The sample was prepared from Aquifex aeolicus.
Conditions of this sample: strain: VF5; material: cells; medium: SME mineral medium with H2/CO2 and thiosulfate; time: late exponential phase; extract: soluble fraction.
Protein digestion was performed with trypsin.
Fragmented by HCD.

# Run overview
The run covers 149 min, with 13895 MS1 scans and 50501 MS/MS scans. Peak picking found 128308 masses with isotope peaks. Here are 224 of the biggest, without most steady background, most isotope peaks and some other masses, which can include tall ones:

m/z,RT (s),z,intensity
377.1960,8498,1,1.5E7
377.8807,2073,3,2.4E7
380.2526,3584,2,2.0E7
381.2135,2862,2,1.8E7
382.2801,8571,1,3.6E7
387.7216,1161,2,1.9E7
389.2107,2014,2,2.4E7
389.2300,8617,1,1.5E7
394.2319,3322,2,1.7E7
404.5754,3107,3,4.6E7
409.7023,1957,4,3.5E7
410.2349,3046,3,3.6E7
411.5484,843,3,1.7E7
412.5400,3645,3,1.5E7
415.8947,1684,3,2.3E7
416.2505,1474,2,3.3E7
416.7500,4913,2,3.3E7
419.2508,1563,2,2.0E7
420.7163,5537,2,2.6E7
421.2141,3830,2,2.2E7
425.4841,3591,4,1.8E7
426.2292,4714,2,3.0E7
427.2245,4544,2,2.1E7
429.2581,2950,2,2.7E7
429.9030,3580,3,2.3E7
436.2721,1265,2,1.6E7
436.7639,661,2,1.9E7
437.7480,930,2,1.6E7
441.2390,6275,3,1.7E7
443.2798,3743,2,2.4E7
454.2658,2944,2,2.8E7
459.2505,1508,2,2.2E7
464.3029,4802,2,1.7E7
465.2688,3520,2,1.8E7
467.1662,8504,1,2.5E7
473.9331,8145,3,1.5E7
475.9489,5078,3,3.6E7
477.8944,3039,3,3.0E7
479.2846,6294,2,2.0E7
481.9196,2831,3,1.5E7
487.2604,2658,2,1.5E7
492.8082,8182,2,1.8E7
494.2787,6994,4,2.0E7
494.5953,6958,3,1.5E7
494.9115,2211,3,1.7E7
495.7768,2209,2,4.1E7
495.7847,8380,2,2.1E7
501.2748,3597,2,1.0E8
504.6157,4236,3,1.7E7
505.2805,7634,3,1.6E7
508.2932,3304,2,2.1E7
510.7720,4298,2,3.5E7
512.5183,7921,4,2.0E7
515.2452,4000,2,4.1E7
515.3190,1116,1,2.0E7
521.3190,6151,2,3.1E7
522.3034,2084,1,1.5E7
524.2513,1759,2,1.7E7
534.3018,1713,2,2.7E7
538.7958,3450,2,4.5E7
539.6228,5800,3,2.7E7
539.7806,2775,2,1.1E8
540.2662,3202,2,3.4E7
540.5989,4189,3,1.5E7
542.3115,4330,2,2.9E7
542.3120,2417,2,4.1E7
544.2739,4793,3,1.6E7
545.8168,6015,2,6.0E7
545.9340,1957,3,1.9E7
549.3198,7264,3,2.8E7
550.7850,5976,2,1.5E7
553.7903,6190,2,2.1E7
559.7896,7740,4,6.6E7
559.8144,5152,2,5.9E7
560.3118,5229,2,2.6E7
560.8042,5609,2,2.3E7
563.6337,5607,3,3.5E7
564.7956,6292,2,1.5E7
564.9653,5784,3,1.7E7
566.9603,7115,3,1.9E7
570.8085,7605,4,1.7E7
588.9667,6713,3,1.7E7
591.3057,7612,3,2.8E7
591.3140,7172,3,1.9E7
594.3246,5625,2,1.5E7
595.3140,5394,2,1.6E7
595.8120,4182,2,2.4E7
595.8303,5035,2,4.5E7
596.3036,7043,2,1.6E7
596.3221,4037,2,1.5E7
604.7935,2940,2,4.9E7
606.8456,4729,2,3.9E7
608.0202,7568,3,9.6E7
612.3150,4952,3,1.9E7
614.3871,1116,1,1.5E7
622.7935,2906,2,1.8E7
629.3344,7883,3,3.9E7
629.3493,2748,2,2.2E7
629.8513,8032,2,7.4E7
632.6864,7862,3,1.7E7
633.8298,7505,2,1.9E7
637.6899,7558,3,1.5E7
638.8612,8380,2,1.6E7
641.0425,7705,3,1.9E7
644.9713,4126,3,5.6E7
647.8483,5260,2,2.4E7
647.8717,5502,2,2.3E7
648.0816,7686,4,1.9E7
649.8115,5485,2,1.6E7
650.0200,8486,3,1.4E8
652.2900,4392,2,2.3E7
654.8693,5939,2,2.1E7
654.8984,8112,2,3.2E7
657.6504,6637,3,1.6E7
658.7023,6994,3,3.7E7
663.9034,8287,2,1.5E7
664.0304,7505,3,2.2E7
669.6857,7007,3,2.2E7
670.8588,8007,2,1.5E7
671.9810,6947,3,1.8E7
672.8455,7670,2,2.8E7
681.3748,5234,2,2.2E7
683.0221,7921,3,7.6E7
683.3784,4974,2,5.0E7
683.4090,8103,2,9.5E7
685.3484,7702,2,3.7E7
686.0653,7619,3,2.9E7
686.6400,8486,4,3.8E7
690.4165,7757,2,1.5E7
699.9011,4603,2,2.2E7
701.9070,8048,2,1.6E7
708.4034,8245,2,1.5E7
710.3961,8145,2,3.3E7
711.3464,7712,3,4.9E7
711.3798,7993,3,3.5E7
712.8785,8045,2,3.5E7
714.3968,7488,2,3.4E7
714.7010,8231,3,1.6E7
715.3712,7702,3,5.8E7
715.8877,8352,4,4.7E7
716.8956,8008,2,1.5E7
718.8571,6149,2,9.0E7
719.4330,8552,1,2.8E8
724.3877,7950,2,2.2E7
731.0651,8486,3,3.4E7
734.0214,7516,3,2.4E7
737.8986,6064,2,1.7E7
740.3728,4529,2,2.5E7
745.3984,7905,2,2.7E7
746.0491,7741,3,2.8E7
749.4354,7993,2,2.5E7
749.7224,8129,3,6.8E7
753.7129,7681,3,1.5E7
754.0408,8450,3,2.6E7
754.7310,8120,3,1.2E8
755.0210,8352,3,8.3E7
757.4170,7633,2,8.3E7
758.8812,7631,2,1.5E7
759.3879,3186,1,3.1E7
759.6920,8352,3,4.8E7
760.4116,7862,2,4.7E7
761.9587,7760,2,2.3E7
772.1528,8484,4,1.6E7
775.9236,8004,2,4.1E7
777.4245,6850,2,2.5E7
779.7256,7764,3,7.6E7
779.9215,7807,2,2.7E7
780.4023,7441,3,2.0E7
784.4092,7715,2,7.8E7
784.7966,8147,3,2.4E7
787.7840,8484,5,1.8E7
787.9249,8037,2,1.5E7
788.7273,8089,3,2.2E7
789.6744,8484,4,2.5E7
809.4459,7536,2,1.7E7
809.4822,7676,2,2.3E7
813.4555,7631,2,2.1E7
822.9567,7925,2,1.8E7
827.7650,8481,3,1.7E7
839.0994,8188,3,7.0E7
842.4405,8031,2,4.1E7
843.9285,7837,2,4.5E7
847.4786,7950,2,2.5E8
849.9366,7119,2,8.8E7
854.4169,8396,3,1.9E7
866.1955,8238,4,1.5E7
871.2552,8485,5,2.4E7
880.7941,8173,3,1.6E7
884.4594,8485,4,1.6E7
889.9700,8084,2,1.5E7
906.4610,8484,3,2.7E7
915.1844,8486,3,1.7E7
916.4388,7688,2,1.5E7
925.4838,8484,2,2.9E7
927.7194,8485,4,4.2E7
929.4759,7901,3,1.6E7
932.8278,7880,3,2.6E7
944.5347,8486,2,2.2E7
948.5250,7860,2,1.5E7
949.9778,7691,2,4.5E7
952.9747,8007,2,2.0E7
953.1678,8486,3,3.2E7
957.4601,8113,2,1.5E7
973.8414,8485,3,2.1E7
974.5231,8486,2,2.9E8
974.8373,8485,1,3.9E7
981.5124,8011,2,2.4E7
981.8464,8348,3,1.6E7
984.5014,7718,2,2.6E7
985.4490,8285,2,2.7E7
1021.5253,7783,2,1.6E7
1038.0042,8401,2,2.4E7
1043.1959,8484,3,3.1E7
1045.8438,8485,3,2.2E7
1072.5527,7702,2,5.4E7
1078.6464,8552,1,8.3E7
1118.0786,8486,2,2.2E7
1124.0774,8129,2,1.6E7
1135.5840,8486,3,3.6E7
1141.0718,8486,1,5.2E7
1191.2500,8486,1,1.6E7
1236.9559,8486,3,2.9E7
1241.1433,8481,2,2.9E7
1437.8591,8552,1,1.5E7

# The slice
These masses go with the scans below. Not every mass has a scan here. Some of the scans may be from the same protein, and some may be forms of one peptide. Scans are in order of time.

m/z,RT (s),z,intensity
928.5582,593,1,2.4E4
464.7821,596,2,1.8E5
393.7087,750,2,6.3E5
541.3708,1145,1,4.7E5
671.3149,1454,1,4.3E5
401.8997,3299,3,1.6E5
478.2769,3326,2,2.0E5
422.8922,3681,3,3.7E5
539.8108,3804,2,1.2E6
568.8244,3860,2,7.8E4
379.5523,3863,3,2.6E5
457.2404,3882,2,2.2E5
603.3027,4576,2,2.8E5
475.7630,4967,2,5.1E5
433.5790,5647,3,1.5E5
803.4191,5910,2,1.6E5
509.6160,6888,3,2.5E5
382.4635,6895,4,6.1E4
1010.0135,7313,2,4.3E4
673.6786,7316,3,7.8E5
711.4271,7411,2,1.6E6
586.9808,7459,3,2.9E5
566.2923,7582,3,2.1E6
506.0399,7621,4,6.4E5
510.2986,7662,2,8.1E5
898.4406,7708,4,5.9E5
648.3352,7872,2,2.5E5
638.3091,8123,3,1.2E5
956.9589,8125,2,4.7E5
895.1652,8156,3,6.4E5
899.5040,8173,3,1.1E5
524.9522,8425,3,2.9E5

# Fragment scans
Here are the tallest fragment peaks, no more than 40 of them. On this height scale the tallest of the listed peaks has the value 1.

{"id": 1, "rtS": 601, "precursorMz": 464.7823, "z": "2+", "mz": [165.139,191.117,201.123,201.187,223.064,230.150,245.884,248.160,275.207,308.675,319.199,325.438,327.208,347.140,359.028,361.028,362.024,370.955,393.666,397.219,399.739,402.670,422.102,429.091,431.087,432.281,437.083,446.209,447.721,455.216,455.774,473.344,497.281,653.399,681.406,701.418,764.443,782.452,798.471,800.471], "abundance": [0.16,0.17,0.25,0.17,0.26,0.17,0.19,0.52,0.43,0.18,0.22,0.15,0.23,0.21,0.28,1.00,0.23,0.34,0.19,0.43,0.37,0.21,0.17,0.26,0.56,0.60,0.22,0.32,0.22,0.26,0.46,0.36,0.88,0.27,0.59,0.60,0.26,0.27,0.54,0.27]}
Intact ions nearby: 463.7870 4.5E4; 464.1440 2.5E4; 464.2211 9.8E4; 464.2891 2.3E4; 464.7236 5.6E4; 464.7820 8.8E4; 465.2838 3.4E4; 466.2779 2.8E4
Assignments: 248.160 y2 +TK, 319.199 y3 +A, 432.281 y4 +L, 497.281 b4, 681.406 b6 +LA, 782.452 b7 +T, 230.150 y2-18, 764.443 b7-18, 455.774 precursor-18(2+)
Top hit: RKPDLATK (0.95)

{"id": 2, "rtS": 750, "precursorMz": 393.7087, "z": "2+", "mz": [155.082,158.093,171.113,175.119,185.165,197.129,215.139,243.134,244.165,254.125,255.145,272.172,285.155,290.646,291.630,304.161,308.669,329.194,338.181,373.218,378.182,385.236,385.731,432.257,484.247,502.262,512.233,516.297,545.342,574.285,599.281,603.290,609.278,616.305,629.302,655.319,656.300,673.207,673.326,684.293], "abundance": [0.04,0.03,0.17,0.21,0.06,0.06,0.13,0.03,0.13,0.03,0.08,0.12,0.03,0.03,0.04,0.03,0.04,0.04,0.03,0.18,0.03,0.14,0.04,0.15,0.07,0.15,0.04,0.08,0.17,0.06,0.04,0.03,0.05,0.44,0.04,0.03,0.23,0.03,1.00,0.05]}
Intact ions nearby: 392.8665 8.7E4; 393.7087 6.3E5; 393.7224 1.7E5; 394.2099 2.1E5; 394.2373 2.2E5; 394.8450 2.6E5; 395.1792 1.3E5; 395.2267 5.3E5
Assignments: 175.119 y1 +R, 272.172 y2 +P, 373.218 y3 +T, 502.262 y4 +E, 616.305 y5 +N, 673.326 y6 +G, 171.113 b2 +LG, 285.155 b3 +N, 158.093 y1-17, 255.145 y2-17, 484.247 y4-18, 599.281 y5-17, 655.319 y6-18, 656.300 y6-17
Top hit: LGNETPR (0.99)

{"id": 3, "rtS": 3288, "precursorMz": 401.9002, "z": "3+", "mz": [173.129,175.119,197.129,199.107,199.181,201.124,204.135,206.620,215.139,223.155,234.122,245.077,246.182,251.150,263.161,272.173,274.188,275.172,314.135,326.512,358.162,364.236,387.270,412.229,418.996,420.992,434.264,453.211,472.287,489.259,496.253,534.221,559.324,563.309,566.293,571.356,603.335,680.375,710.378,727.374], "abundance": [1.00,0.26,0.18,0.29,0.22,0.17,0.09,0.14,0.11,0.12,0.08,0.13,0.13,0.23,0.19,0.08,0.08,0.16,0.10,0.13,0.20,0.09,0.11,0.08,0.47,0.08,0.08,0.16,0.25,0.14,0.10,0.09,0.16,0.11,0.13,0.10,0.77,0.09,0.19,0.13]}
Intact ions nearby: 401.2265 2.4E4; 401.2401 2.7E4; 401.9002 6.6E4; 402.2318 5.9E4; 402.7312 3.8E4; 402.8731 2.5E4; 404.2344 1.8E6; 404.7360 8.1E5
Assignments: 204.135 y2 +GK, 275.172 y3 +A, 412.229 y4 +H, 206.620 y4(2+), 263.161 y5(2+) +I, 727.374 y7 +SD, 489.259 y9(2+) +HL, 326.512 y9(3+), 364.236 b3 +LIH, 199.181 a2
Top hit: LIHLSDIHAGK (0.99)

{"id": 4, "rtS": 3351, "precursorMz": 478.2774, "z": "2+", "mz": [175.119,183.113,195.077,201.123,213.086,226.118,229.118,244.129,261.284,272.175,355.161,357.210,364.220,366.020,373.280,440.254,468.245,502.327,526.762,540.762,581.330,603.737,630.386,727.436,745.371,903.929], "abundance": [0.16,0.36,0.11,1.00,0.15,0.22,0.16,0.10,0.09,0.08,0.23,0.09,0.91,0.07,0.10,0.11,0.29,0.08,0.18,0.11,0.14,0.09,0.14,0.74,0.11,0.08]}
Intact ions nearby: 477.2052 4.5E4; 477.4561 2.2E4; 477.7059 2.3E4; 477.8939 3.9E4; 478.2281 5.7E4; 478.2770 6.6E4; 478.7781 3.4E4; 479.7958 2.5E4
Assignments: 373.280 y3 +IIK, 502.327 y4 +E, 630.386 y5 +Q, 727.436 y6 +P, 364.220 y6(2+), 229.118 b2 +EV, 201.123 a2, 226.118 internal-PQ, 355.161 internal-PQE, 468.245 internal-PQEI, 581.330 internal-PQEII
Top hit: EVPQEIIK (0.80)

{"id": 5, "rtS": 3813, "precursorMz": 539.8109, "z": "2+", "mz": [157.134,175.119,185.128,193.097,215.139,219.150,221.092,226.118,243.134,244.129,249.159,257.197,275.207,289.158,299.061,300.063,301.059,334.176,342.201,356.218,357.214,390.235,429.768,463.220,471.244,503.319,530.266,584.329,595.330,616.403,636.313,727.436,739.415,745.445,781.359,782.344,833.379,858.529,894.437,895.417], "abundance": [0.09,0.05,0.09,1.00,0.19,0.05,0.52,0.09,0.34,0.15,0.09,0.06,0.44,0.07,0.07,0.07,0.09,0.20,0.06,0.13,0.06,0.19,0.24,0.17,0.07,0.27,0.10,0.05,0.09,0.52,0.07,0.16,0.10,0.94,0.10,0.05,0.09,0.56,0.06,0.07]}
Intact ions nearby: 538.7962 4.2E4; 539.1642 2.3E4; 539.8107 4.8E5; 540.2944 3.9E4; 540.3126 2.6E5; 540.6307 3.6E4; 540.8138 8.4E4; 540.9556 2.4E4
Assignments: 275.207 y2 +KK, 390.235 y3 +D, 503.319 y4 +I, 616.403 y5 +I, 745.445 y6 +E, 858.529 y7 +I, 429.768 y7(2+), 221.092 b2 +GY, 334.176 b3 +I, 463.220 b4 +E, 257.197 y2-18, 727.436 y6-18, 193.097 a2, 215.139 internal-IE-28, 243.134 internal-IE, 244.129 internal-DK, 342.201 internal-IID, 356.218 internal-IEI, 357.214 internal-IDK, 471.244 internal-EIID
Top hit: GYIEIIDKK (0.99)

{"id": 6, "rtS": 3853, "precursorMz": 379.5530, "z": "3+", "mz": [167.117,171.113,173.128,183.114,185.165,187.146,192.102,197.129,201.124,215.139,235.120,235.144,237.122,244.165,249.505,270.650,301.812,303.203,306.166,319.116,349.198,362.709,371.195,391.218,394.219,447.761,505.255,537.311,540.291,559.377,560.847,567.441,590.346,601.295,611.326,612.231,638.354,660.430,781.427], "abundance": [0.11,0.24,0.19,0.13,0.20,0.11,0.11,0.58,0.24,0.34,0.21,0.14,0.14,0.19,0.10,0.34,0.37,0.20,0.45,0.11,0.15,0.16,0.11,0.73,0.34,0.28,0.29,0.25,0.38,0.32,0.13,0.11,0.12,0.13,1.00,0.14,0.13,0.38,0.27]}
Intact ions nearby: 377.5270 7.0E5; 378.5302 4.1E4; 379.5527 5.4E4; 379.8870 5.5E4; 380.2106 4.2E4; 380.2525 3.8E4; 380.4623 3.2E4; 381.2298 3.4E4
Assignments: 540.291 y4, 270.650 y4(2+), 611.326 y5 +A, 306.166 y5(2+), 362.709 y6(2+) +I, 781.427 y7 +G, 391.218 y7(2+), 447.761 y8(2+) +I, 215.139 a2
Top hit: ELIGIAHRVE (0.99)

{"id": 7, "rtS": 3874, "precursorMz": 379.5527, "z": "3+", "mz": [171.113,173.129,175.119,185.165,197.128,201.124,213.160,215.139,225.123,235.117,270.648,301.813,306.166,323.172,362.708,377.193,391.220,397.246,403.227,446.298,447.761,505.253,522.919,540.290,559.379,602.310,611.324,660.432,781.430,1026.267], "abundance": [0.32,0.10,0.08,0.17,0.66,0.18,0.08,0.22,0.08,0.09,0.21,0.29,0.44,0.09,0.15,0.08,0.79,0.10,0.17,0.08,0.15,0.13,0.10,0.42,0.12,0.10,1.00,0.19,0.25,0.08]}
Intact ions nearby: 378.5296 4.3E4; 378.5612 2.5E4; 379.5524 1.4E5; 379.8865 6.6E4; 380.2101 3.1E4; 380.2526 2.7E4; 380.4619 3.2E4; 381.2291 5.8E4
The same precursor as scan 6 and at about the same time. The peaks in common include that scan's y4, y4(2+), y5, y5(2+), y6(2+), y7, y7(2+) and y8(2+).
Assignments: 403.227 y3 +RVE, 540.290 y4 +H, 270.648 y4(2+), 611.324 y5 +A, 306.166 y5(2+), 362.708 y6(2+) +I, 781.430 y7 +G, 391.220 y7(2+), 447.761 y8(2+) +I, 225.123 b2-18, 215.139 a2, 171.113 internal-IG
Top hit: ELIGIAHRVE (0.99)

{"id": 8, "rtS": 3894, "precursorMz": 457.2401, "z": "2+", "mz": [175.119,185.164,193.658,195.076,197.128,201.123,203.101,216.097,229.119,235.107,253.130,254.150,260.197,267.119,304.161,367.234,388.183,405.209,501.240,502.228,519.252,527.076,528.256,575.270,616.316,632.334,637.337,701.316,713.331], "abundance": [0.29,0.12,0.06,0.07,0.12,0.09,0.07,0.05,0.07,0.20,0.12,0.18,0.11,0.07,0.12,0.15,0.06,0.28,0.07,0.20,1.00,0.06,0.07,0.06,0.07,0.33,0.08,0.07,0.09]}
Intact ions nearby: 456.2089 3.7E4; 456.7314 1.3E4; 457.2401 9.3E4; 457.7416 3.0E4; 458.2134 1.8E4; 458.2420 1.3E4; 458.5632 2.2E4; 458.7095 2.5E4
Assignments: 175.119 y1 +R, 304.161 y2 +E, 405.209 y3 +T, 519.252 y4 +N, 632.334 y5 +I, 388.183 y3-17, 501.240 y4-18, 502.228 y4-17, 254.150 a3, 216.097 internal-NT
Top hit: [-17.0265]-QGIINTER (0.99)

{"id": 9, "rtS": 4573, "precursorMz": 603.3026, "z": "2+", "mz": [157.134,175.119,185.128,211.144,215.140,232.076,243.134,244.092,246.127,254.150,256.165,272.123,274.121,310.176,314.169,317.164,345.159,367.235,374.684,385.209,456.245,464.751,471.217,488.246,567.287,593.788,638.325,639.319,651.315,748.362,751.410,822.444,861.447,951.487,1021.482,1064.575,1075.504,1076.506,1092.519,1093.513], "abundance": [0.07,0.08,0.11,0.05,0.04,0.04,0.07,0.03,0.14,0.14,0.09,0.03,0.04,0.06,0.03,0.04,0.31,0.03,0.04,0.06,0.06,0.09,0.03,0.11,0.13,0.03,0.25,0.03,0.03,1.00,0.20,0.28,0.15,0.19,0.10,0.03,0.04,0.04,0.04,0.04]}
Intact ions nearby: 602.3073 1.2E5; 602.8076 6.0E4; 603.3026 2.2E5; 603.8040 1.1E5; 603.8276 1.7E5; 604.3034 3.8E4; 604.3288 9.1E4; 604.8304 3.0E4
Assignments: 175.119 y1 +R, 488.246 y4 +PSE, 651.315 y5 +Y, 748.362 y6 +P, 374.684 y6(2+), 861.447 y7 +L, 1021.482 y8 +C[+57.0215], 1092.519 y9 +A, 185.128 b2 +IA, 345.159 b3 +C[+57.0215], 471.217 y4-17, 157.134 a2, 317.164 a3, 211.144 internal-LP, 232.076 internal-AC[+57.0215], 246.127 internal-C[+57.0215]L-28, 274.121 internal-C[+57.0215]L
Top hit: IAC[+57.0215]LPYPSER (0.99)
Looks chimeric with: AALEAIAYQTR, charge 2, m/z 603.83; its peaks: 256.165 b3, 385.209 b4, 456.245 b5, 567.287 y4, 638.325 y5, 751.410 y6, 822.444 y7, 951.487 y8, 1064.575 y9

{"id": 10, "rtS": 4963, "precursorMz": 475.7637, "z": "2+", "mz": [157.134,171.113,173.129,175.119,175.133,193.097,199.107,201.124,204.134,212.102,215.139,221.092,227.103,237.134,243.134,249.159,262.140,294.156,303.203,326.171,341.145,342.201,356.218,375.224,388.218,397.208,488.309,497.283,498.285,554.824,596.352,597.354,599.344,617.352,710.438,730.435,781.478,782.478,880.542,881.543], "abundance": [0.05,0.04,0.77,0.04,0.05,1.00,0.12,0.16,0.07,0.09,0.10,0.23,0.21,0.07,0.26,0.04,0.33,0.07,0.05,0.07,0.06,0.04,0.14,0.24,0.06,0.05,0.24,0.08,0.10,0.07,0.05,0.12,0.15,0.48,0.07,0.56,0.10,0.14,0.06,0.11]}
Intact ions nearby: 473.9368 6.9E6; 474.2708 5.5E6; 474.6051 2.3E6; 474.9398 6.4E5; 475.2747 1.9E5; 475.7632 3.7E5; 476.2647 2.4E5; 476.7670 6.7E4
Relative to scan 5, this peptide measures about 128.09 Da lighter. Recurring here: scan 5's b2. Moved by the same mass: that scan's y3 to 262.140 (y2 here), y4 to 375.224 (y3 here), y5 to 488.309 (y4 here), y6 to 617.352 (y5 here), y7 to 730.435 (y6 here).
Assignments: 262.140 y2 +DK, 375.224 y3 +I, 488.309 y4 +I, 617.352 y5 +E, 730.435 y6 +I, 221.092 b2 +GY, 599.344 y5-18, 193.097 a2, 215.139 internal-IE-28, 243.134 internal-IE, 342.201 internal-IID, 356.218 internal-IEI
Top hit: GYIEIIDK (0.99)

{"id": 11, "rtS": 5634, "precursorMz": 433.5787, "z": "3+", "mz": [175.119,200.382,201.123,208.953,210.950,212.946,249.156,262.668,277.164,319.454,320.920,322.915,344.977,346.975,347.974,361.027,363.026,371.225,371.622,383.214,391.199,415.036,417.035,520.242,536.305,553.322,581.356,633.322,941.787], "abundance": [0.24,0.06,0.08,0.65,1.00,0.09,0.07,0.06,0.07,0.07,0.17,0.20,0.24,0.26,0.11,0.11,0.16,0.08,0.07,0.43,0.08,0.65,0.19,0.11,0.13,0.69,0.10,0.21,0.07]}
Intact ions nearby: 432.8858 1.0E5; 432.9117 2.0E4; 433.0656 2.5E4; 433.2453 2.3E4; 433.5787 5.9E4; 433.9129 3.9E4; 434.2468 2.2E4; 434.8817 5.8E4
Assignments: 175.119 y1 +R, 383.214 y3 +AH, 553.322 y5 +GI, 277.164 y5(2+), 391.199 b3 +DFK, 520.242 b4 +E, 633.322 b5 +L
Top hit: DFKELIGIAHR (0.99)

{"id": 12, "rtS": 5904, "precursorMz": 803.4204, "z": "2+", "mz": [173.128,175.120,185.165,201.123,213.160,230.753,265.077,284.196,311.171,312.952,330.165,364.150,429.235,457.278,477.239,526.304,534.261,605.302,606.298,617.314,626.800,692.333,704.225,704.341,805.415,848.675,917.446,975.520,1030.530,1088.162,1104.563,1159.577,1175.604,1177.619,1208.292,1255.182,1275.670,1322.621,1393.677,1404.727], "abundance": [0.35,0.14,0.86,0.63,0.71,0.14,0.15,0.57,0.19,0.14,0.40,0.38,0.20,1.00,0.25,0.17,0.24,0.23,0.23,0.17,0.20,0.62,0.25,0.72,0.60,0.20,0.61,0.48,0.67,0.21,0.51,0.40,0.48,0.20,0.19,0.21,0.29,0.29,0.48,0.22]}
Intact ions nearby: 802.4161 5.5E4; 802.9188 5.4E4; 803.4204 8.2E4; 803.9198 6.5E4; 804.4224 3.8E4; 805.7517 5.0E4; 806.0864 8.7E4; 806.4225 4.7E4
Assignments: 457.278 y4, 617.314 y5 +C[+57.0215], 704.341 y6 +S, 917.446 y8 +NV, 1030.530 y9 +L, 1159.577 y10 +E, 1322.621 y11 +Y, 1393.677 y12 +A, 213.160 b2 +IV, 284.196 b3 +A, 185.165 a2, 311.171 internal-PNV, 364.150 internal-AYE
Top hit: IVAYELNVSC[+57.0215]PNVK (0.85); alternatively IVAYEINVSC[+57.0215]PNVK (0.10)
I/L variants: identical fragment masses.
Looks chimeric with: TVEVAEGILSAGSSRQ, charge 2, m/z 802.42; its peaks: 201.123 b2, 330.165 b3, 429.235 b4, 477.239 y4, 534.261 y5, 605.302 y6, 692.333 y7, 805.415 y8, 975.520 y10, 1104.563 y11, 1175.604 y12

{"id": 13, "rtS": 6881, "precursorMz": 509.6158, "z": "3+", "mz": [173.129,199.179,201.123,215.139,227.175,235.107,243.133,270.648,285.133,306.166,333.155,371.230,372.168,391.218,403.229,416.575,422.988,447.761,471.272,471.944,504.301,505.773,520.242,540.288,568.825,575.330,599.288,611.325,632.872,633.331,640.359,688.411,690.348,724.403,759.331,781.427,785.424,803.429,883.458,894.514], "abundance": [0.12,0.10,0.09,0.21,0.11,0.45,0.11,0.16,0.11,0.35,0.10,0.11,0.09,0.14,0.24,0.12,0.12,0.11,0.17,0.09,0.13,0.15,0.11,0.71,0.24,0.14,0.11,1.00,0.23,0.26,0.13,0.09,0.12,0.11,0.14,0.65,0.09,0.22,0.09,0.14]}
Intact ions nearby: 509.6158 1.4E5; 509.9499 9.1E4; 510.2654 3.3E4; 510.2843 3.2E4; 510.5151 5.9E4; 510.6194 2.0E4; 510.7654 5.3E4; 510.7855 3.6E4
Against scan 11, this peptide measures about 228.11 Da heavier. Recurring here: scan 11's b4. Moved by the same mass, divided by the ion's charge: that scan's y1 to 403.229 (y3 here), y3 to 611.325 (y5 here), y5 to 781.427 (y7 here), y5(2+) to 391.218 (y7(2+) here).
Assignments: 403.229 y3 +RVE, 540.288 y4 +H, 270.648 y4(2+), 611.325 y5 +A, 306.166 y5(2+), 724.403 y6 +I, 781.427 y7 +G, 391.218 y7(2+), 894.514 y8 +I, 447.761 y8(2+), 504.301 y9(2+) +L, 568.825 y10(2+) +E, 632.872 y11(2+) +K, 471.272 y12(3+) +F, 520.242 b4, 803.429 b7 +LIG, 785.424 b7-18, 235.107 a2, 199.179 internal-LI-28, 215.139 internal-EL-28, 227.175 internal-LI, 243.133 internal-EL, 371.230 internal-KEL
Top hit: DFKELIGIAHRVE (0.99)

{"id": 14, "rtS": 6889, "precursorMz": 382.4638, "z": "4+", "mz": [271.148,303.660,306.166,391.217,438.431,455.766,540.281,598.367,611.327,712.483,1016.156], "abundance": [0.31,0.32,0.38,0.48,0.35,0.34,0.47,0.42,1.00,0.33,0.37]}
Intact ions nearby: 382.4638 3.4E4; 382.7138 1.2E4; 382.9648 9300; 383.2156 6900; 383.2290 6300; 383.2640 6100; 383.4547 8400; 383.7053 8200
The same neutral mass as scan 13, in a different charge state and at about the same time. Recurring here: that scan's y4, y5, y5(2+) and y7(2+).
Assignments: 540.281 y4, 611.327 y5 +A, 306.166 y5(2+), 391.217 y7(2+) +GI
Top hit: DFKELIGIAHRVE (0.90)

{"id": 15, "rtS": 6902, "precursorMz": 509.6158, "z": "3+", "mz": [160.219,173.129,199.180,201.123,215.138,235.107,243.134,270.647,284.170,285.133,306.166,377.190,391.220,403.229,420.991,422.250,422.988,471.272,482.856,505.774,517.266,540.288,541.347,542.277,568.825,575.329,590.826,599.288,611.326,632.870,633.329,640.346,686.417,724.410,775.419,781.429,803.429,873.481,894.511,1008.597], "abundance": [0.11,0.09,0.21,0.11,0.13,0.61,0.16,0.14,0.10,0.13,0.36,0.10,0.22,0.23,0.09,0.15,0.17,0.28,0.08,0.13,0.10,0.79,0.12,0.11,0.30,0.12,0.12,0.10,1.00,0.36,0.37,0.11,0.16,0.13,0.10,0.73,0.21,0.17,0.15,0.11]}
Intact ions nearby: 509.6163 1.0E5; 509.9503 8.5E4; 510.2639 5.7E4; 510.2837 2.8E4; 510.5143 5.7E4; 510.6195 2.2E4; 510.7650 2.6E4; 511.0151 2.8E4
Same precursor as scan 13 and at about the same time. The peaks in common include that scan's y5(2+), y6, y7, y7(2+), y8, y10(2+), y11(2+) and y12(3+).
Assignments: 403.229 y3 +RVE, 540.288 y4 +H, 270.647 y4(2+), 611.326 y5 +A, 306.166 y5(2+), 724.410 y6 +I, 781.429 y7 +G, 391.220 y7(2+), 894.511 y8 +I, 568.825 y10(2+) +EL, 632.870 y11(2+) +K, 422.250 y11(3+), 471.272 y12(3+) +F, 633.329 b5, 803.429 b7 +IG, 235.107 a2, 215.138 internal-EL-28, 243.134 internal-EL
Top hit: DFKELIGIAHRVE (0.99)

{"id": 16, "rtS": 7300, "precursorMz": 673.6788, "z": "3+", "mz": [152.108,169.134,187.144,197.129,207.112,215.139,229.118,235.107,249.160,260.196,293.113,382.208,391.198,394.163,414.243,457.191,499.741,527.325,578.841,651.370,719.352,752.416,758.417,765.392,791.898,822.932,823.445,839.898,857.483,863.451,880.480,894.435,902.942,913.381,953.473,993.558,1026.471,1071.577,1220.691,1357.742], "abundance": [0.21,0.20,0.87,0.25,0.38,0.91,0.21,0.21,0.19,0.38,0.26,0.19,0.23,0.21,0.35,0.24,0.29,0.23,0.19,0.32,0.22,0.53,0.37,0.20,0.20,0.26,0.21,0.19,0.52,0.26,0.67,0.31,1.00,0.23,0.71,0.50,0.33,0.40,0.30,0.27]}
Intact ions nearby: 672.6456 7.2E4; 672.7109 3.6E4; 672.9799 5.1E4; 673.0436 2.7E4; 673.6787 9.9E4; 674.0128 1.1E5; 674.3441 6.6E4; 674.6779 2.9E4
Assignments: 260.196 y2 +LK, 651.370 y5 +YEV, 752.416 y6 +T, 880.480 y7 +Q, 993.558 y8 +L, 1220.691 y10 +NL, 1357.742 y11 +H, 822.932 y14(2+) +DAT, 902.942 y15(2+) +C[+57.0215], 953.473 y16(2+) +T, 215.139 b2 +LT, 913.381 b8, 457.191 b8(2+), 1026.471 b9 +L, 863.451 y7-17, 894.435 y15-17(2+), 197.129 b2-18, 187.144 a2, 229.118 internal-EV, 293.113 internal-YE, 394.163 internal-TYE
Top hit: LTC[+57.0215]DATHNLLQTYEVLK (0.99)

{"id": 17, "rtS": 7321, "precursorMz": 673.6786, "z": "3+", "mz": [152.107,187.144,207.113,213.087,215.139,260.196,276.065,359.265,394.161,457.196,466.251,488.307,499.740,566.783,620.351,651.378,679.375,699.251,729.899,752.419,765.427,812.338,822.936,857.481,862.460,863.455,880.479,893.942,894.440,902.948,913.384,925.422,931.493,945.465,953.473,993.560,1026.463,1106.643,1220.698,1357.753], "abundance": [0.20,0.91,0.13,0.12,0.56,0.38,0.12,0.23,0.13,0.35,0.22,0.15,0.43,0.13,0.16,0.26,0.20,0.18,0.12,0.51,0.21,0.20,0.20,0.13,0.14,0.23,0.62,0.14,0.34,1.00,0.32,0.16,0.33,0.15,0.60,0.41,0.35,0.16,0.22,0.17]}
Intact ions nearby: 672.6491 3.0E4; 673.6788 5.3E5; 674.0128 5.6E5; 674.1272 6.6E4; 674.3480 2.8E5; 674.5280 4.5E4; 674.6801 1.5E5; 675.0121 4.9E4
Same precursor as scan 16 and at about the same time. The peaks in common include that scan's y6, y7, y8, y10, y11, y14(2+), y15(2+) and y16(2+).
Assignments: 260.196 y2 +LK, 359.265 y3 +V, 488.307 y4 +E, 651.378 y5 +Y, 752.419 y6 +T, 880.479 y7 +Q, 993.560 y8 +L, 1106.643 y9 +L, 1220.698 y10 +N, 1357.753 y11 +H, 679.375 y11(2+), 729.899 y12(2+) +T, 765.427 y13(2+) +A, 822.936 y14(2+) +D, 902.948 y15(2+) +C[+57.0215], 953.473 y16(2+) +T, 215.139 b2 +LT, 913.384 b8, 457.196 b8(2+), 1026.463 b9 +L, 862.460 y7-18, 863.455 y7-17, 893.942 y15-18(2+), 894.440 y15-17(2+), 187.144 a2, 276.065 internal-C[+57.0215]D, 394.161 internal-TYE
Top hit: LTC[+57.0215]DATHNLLQTYEVLK (0.99)

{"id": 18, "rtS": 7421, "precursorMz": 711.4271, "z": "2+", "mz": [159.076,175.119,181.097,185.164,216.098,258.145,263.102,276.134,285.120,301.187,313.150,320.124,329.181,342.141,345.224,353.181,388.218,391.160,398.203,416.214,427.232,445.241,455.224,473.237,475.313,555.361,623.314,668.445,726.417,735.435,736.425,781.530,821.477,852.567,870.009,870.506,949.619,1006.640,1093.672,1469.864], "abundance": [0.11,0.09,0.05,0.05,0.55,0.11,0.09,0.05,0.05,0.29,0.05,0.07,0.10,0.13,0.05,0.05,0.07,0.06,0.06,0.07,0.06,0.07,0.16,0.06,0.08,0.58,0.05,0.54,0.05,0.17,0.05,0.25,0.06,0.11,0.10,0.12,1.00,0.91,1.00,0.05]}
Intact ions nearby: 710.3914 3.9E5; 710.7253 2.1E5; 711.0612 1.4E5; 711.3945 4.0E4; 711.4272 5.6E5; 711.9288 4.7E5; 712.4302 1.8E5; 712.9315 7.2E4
Assignments: 175.119 y1 +R, 345.224 y3 +AV, 555.361 y5 +PI, 668.445 y6 +L, 781.530 y7 +I, 852.567 y8 +A, 949.619 y9 +P, 475.313 y9(2+), 1006.640 y10 +G, 1093.672 y11 +S, 159.076 b2 +TG, 216.098 b3 +G, 329.181 b4 +L, 416.214 b5 +S, 473.237 b6 +G, 398.203 b5-18, 455.224 b6-18, 623.314 b8-18, 301.187 a4, 388.218 a5, 445.241 a6, 258.145 internal-GLS, 313.150 internal-SGPA
Top hit: TGGLSGPAILPIAVR (0.99)

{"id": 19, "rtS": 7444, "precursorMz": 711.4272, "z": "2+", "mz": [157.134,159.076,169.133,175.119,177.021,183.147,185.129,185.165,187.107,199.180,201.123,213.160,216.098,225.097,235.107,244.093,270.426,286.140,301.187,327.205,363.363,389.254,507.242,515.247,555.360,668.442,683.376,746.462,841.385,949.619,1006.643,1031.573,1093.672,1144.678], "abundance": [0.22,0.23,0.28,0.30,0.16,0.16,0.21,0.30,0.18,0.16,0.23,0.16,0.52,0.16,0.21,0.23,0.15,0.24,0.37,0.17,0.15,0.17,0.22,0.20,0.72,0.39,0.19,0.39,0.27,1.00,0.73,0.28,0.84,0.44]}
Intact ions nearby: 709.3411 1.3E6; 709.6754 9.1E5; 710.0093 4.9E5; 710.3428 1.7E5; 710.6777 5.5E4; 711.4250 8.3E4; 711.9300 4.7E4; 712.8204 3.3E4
Same precursor as scan 18 and at about the same time. Shared peaks include scan 18's b2, b3, y1, y5, y6, y9, y10 and y11.
Assignments: 175.119 y1 +R, 555.360 y5, 668.442 y6 +L, 949.619 y9 +PAI, 1006.643 y10 +G, 1093.672 y11 +S, 159.076 b2 +TG, 216.098 b3 +G, 157.134 internal-AI-28, 185.129 internal-AI, 201.123 internal-LS
Top hit: TGGLSGPAILPIAVR (0.99)

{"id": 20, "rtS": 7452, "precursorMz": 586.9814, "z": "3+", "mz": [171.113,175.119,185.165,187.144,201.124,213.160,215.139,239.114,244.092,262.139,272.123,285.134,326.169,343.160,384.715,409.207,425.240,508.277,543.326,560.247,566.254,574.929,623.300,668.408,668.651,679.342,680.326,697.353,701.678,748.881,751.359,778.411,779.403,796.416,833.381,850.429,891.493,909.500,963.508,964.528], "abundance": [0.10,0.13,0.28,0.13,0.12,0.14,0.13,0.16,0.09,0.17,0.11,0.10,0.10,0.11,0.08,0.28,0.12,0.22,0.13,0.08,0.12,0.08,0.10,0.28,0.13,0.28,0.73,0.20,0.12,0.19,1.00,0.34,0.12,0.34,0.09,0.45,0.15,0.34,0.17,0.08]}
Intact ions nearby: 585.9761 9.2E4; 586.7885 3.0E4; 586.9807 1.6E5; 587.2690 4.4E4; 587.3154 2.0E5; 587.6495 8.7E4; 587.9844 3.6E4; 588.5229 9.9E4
Assignments: 262.139 y2 +DK, 409.207 y3 +F, 508.277 y4 +V, 623.300 y5 +D, 680.326 y6 +G, 751.359 y7 +A, 850.429 y8 +V, 963.508 y9 +L, 244.092 b2 +EN, 697.353 b6, 796.416 b7 +V, 909.500 b8 +L, 566.254 b5-18, 679.342 b6-18, 778.411 b7-18, 779.403 b7-17, 891.493 b8-18, 171.113 internal-VA, 185.165 internal-LV-28, 213.160 internal-LV, 272.123 internal-GDV, 326.169 internal-PDL, 343.160 internal-VAGD, 425.240 internal-PDLV
Top hit: ENKPDLVLVAGDVFDK (0.99)

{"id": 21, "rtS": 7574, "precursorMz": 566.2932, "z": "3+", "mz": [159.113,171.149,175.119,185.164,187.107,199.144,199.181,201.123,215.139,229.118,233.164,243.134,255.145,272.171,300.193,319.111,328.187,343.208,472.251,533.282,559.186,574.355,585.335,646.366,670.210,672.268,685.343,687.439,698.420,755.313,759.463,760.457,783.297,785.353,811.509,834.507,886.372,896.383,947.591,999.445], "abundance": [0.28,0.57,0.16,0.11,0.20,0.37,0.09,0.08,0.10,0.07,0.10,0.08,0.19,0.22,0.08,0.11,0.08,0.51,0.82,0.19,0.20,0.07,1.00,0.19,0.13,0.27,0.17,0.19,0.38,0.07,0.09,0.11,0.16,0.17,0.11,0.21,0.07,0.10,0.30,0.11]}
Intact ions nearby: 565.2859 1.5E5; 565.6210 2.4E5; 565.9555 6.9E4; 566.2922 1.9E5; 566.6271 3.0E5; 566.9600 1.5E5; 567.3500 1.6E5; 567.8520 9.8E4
Assignments: none made
Top hit: no peptide assigned

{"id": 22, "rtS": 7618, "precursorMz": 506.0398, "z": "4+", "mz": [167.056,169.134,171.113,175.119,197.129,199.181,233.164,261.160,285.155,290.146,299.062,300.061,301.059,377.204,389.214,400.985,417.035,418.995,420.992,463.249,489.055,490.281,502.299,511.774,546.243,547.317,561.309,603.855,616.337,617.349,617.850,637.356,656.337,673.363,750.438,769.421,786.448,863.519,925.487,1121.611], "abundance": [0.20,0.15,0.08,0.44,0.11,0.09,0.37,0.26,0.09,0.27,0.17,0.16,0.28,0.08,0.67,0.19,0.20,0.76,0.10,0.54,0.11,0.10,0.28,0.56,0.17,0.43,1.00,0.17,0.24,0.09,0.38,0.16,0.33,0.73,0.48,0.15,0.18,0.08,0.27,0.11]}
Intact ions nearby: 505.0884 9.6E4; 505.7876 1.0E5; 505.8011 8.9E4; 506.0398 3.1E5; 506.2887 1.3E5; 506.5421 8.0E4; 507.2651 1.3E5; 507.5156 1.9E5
Assignments: 175.119 y1 +R, 290.146 y2 +D, 389.214 y3 +V, 502.299 y4 +L, 616.337 y5 +N, 673.363 y6 +G, 786.448 y7 +L, 925.487 b9, 463.249 b9(2+), 511.774 b10(2+) +P, 1121.611 b11 +V, 561.309 b11(2+), 617.850 b12(2+) +I, 656.337 y6-17, 769.421 y7-17, 169.134 internal-PV-28, 171.113 internal-GI, 197.129 internal-PV, 233.164 internal-LF-28, 261.160 internal-LF, 285.155 internal-LGN
Top hit: KGGILFGHDPVILGNLVDR at M+1 (0.99)

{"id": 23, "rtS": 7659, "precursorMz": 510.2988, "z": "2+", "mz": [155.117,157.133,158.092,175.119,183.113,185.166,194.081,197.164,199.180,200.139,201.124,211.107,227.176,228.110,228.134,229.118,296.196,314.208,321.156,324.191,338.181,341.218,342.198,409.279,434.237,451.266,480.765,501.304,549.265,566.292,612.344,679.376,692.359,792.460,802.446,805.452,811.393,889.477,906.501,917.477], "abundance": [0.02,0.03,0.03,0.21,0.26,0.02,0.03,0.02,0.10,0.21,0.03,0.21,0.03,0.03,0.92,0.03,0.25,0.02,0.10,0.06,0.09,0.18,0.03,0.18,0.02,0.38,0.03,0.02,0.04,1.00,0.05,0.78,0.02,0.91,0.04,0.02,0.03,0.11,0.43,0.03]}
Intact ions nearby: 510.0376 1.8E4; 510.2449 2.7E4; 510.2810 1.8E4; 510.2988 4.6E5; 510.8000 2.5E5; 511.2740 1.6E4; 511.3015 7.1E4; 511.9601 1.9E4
Assignments: 175.119 y1 +R, 338.181 y2 +Y, 451.266 y3 +L, 566.292 y4 +D, 679.376 y5 +L, 792.460 y6 +L, 906.501 y7 +N, 228.134 b2 +LN, 341.218 b3 +L, 158.092 y1-17, 321.156 y2-17, 434.237 y3-17, 549.265 y4-17, 889.477 y7-17, 211.107 b2-17, 324.191 b3-17, 200.139 a2, 199.180 internal-LL-28, 201.124 internal-LD-28, 227.176 internal-LL, 229.118 internal-LD
Top hit: LNLLDLYR (0.99)

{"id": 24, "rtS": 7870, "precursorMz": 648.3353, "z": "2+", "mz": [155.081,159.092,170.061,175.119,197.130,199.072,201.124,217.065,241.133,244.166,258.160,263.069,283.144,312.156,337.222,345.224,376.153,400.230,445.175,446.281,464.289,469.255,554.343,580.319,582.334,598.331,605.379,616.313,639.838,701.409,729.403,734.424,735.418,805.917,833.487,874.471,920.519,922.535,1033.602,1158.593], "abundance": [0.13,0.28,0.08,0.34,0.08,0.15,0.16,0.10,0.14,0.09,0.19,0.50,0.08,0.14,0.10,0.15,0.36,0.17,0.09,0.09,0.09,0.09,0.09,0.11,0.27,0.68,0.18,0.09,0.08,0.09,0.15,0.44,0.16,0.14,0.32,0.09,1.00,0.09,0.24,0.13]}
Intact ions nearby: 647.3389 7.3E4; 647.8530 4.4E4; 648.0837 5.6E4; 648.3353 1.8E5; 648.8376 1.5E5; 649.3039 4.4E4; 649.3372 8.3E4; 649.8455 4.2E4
Assignments: 175.119 y1 +R, 345.224 y3 +GI, 605.379 y5 +LF, 734.424 y6 +E, 833.487 y7 +V, 920.519 y8 +S, 1033.602 y9 +L, 263.069 b2 +M[+15.9949]D, 376.153 b3 +L, 199.072 b2-64, 312.156 b3-64, 445.175 b4-18, 201.124 internal-LS
Top hit: M[+15.9949]DLSVELFGIR (0.99)

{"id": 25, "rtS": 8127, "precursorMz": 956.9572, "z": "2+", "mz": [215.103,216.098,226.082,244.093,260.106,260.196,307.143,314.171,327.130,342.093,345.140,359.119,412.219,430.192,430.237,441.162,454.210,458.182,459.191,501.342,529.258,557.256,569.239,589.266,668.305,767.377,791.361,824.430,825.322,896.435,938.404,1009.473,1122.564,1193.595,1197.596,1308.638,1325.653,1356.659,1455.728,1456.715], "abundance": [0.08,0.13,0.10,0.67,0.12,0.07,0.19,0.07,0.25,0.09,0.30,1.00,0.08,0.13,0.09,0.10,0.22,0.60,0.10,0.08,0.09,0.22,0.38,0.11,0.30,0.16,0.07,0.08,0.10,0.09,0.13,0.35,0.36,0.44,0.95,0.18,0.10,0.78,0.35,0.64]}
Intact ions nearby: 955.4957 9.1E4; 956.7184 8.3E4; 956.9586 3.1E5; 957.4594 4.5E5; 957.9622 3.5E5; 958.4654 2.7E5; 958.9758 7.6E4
Assignments: 307.143 y2 +C[+57.0215]K, 454.210 y3 +F, 569.239 y4 +D, 668.305 y5 +V, 767.377 y6 +V, 1009.473 y8 +NQ, 1122.564 y9 +L, 1193.595 y10 +A, 1356.659 y11 +Y, 1455.728 y12 +V, 244.093 b2 +NE, 359.119 b3 +D, 458.182 b4 +V, 557.256 b5 +V, 791.361 b7 +YA, 226.082 b2-18, 342.093 b3-17, 441.162 b4-17, 216.098 a2, 430.192 a4, 529.258 a5, 215.103 internal-DV, 314.171 internal-DVV
Top hit: NEDVVYALNQVVDFC[+57.0215]K (0.99)
Looks chimeric with: DATGIMQPFEC[+57.0215]YQIIK, charge 2, m/z 957.46; its peaks: 260.196 y2, 345.140 b4, 501.342 y4, 589.266 b6, 824.430 y6, 1197.596 y9, 1325.653 y10

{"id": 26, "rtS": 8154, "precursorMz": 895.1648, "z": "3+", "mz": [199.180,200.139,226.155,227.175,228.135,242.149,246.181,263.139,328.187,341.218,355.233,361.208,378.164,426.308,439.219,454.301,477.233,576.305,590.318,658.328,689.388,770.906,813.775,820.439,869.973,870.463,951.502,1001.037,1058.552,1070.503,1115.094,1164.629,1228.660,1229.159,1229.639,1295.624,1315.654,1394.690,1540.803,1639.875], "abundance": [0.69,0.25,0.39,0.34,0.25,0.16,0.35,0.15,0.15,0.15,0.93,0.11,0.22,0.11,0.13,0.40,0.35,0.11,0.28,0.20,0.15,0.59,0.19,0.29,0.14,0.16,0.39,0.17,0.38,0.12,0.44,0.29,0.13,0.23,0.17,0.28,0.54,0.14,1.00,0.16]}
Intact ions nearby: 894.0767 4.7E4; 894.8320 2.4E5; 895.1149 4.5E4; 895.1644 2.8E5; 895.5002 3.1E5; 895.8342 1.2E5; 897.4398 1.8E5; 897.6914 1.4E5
Assignments: 246.181 y2 +VK, 361.208 y3 +D, 1315.654 y11, 658.328 y11(2+), 1540.803 y13 +PK, 770.906 y13(2+), 1639.875 y14 +V, 820.439 y14(2+), 869.973 y15(2+) +V, 951.502 y16(2+) +Y, 1001.037 y17(2+) +V, 1058.552 y18(2+) +D, 1115.094 y19(2+) +I, 1164.629 y20(2+) +V, 1228.660 y21(2+) +Q, 227.175 b2 +LL, 355.233 b3 +Q, 454.301 b4 +V, 199.180 a2, 426.308 a4, 200.139 internal-QV-28, 226.155 internal-PK, 228.135 internal-QV, 242.149 internal-LQ, 263.139 internal-VY, 328.187 internal-VID, 341.218 internal-LQV, 378.164 internal-DVY, 477.233 internal-DVYV, 1229.159 y21(2+) iso1
Top hit: LLQVIDVYVVPKPNLEEC[+57.0215]VLDVK at M+1 (0.99)

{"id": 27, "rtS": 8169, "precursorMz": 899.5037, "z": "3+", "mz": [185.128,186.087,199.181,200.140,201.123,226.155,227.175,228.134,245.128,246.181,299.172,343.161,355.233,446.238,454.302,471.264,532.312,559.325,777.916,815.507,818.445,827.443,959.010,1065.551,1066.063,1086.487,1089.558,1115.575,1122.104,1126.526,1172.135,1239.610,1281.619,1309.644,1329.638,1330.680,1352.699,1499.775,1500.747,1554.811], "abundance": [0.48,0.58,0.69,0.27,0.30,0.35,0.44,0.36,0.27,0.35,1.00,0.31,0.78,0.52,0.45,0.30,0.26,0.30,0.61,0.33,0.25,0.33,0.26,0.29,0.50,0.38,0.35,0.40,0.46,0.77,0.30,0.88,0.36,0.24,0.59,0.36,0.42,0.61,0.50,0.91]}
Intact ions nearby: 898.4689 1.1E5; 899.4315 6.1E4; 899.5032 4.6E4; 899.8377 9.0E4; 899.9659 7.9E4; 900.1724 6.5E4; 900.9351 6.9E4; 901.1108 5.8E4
Assignments: 246.181 y2 +VK, 1554.811 y13, 777.916 y13(2+), 827.443 y14(2+) +V, 1065.551 y18(2+), 1122.104 y19(2+) +I, 227.175 b2 +LL, 355.233 b3 +Q, 454.302 b4 +V, 818.445 y14-18(2+), 199.181 a2
Top hit: LLQVIDVYVVPKPNLEEC[+71.0371]VLDVK (0.35)

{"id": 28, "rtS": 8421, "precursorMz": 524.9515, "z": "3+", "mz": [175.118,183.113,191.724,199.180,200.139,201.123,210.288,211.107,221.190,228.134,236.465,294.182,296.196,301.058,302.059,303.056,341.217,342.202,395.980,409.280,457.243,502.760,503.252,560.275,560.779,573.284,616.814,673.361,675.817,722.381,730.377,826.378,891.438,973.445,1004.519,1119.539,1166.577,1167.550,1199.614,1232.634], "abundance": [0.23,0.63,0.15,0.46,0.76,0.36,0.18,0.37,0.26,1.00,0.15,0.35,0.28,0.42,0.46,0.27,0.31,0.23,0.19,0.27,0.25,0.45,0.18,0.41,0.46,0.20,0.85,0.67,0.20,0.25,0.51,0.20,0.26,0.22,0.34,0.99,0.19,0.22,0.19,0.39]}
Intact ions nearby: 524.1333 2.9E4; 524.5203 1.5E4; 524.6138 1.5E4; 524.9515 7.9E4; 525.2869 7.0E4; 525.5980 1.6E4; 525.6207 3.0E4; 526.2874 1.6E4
Compared with scan 23, the neutral mass is about 553.25 Da heavier. The peaks in common include scan 23's b2 and b3. Moved by the same mass: scan 23's y2 to 891.438 (y6 here), y3 to 1004.519 (y7 here), y4 to 1119.539 (y8 here), y5 to 1232.634 (y9 here).
Assignments: 294.182 y2 +FK, 457.243 y3 +Y, 891.438 y6 +YRD, 1004.519 y7 +L, 502.760 y7(2+), 1119.539 y8 +D, 560.275 y8(2+), 1232.634 y9 +L, 616.814 y9(2+), 673.361 y10(2+) +L, 730.377 y11(2+) +N, 228.134 b2 +LN, 341.217 b3 +L, 211.107 b2-17, 200.139 a2, 342.202 internal-LLD, 560.779 y8(2+) iso1
Top hit: LNLLDLYRDYFK (0.99)

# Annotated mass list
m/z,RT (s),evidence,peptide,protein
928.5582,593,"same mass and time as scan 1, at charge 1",RKPDLATK,pyrD
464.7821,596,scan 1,RKPDLATK,pyrD
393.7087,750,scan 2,LGNETPR,pyrD
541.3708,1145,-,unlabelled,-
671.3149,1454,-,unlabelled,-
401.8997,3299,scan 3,LIHLSDIHAGK,sbcD
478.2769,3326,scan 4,EVPQEIIK (uncertain),"sbcD, if the peptide is right"
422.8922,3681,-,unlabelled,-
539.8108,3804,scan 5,GYIEIIDKK,fnr
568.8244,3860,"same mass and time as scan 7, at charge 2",ELIGIAHRVE,pyrD
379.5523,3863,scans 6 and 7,ELIGIAHRVE,pyrD
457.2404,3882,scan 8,[-17.0265]-QGIINTER,fnr
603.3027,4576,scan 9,IAC[+57.0215]LPYPSER,sbcD
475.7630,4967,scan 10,GYIEIIDK,fnr
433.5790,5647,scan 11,DFKELIGIAHR,pyrD
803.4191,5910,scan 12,IVAYELNVSC[+57.0215]PNVK,pyrD
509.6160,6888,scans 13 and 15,DFKELIGIAHRVE,pyrD
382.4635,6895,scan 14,DFKELIGIAHRVE,pyrD
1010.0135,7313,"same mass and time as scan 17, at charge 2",LTC[+57.0215]DATHNLLQTYEVLK,fnr
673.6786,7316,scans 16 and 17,LTC[+57.0215]DATHNLLQTYEVLK,fnr
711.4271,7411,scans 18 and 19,TGGLSGPAILPIAVR,pyrD
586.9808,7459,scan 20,ENKPDLVLVAGDVFDK,sbcD
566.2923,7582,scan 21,unlabelled,-
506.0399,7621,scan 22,KGGILFGHDPVILGNLVDR at M+1,pyrD
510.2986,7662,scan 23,LNLLDLYR,sbcD
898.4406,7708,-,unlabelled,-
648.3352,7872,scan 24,M[+15.9949]DLSVELFGIR,pyrD
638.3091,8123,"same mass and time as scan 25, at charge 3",NEDVVYALNQVVDFC[+57.0215]K,sbcD
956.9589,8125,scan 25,NEDVVYALNQVVDFC[+57.0215]K,sbcD
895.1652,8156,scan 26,LLQVIDVYVVPKPNLEEC[+57.0215]VLDVK at M+1,sbcD
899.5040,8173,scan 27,LLQVIDVYVVPKPNLEEC[+71.0371]VLDVK (only a guess),"sbcD, if the peptide is right"
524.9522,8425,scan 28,LNLLDLYRDYFK,sbcD

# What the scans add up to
- Scans 1, 2, 6, 7, 11, 12, 13, 14, 15, 18, 19, 22 and 24: 9 peptides of Putative dihydroorotate dehydrogenase A (fumarate) (pyrD, O66461). These scans cover residues 1-11, 52-58, 120-152, 203-225 and 294-306 of its 306 residues.
- Scans 3, 9, 20, 23, 25, 26 and 28: 7 peptides of Nuclease SbcCD subunit D (sbcD, O67727). These scans cover residues 3-13, 21-52, 96-118, 122-131 and 343-354 of its 379 residues. Scans 4 and 27 may belong here too.
- Scans 5, 8, 10, 16 and 17: 4 peptides of Transcriptional regulator (Crp/Fnr family) (fnr, O66781). These scans cover residues 139-155 and 217-233 of its 240 residues.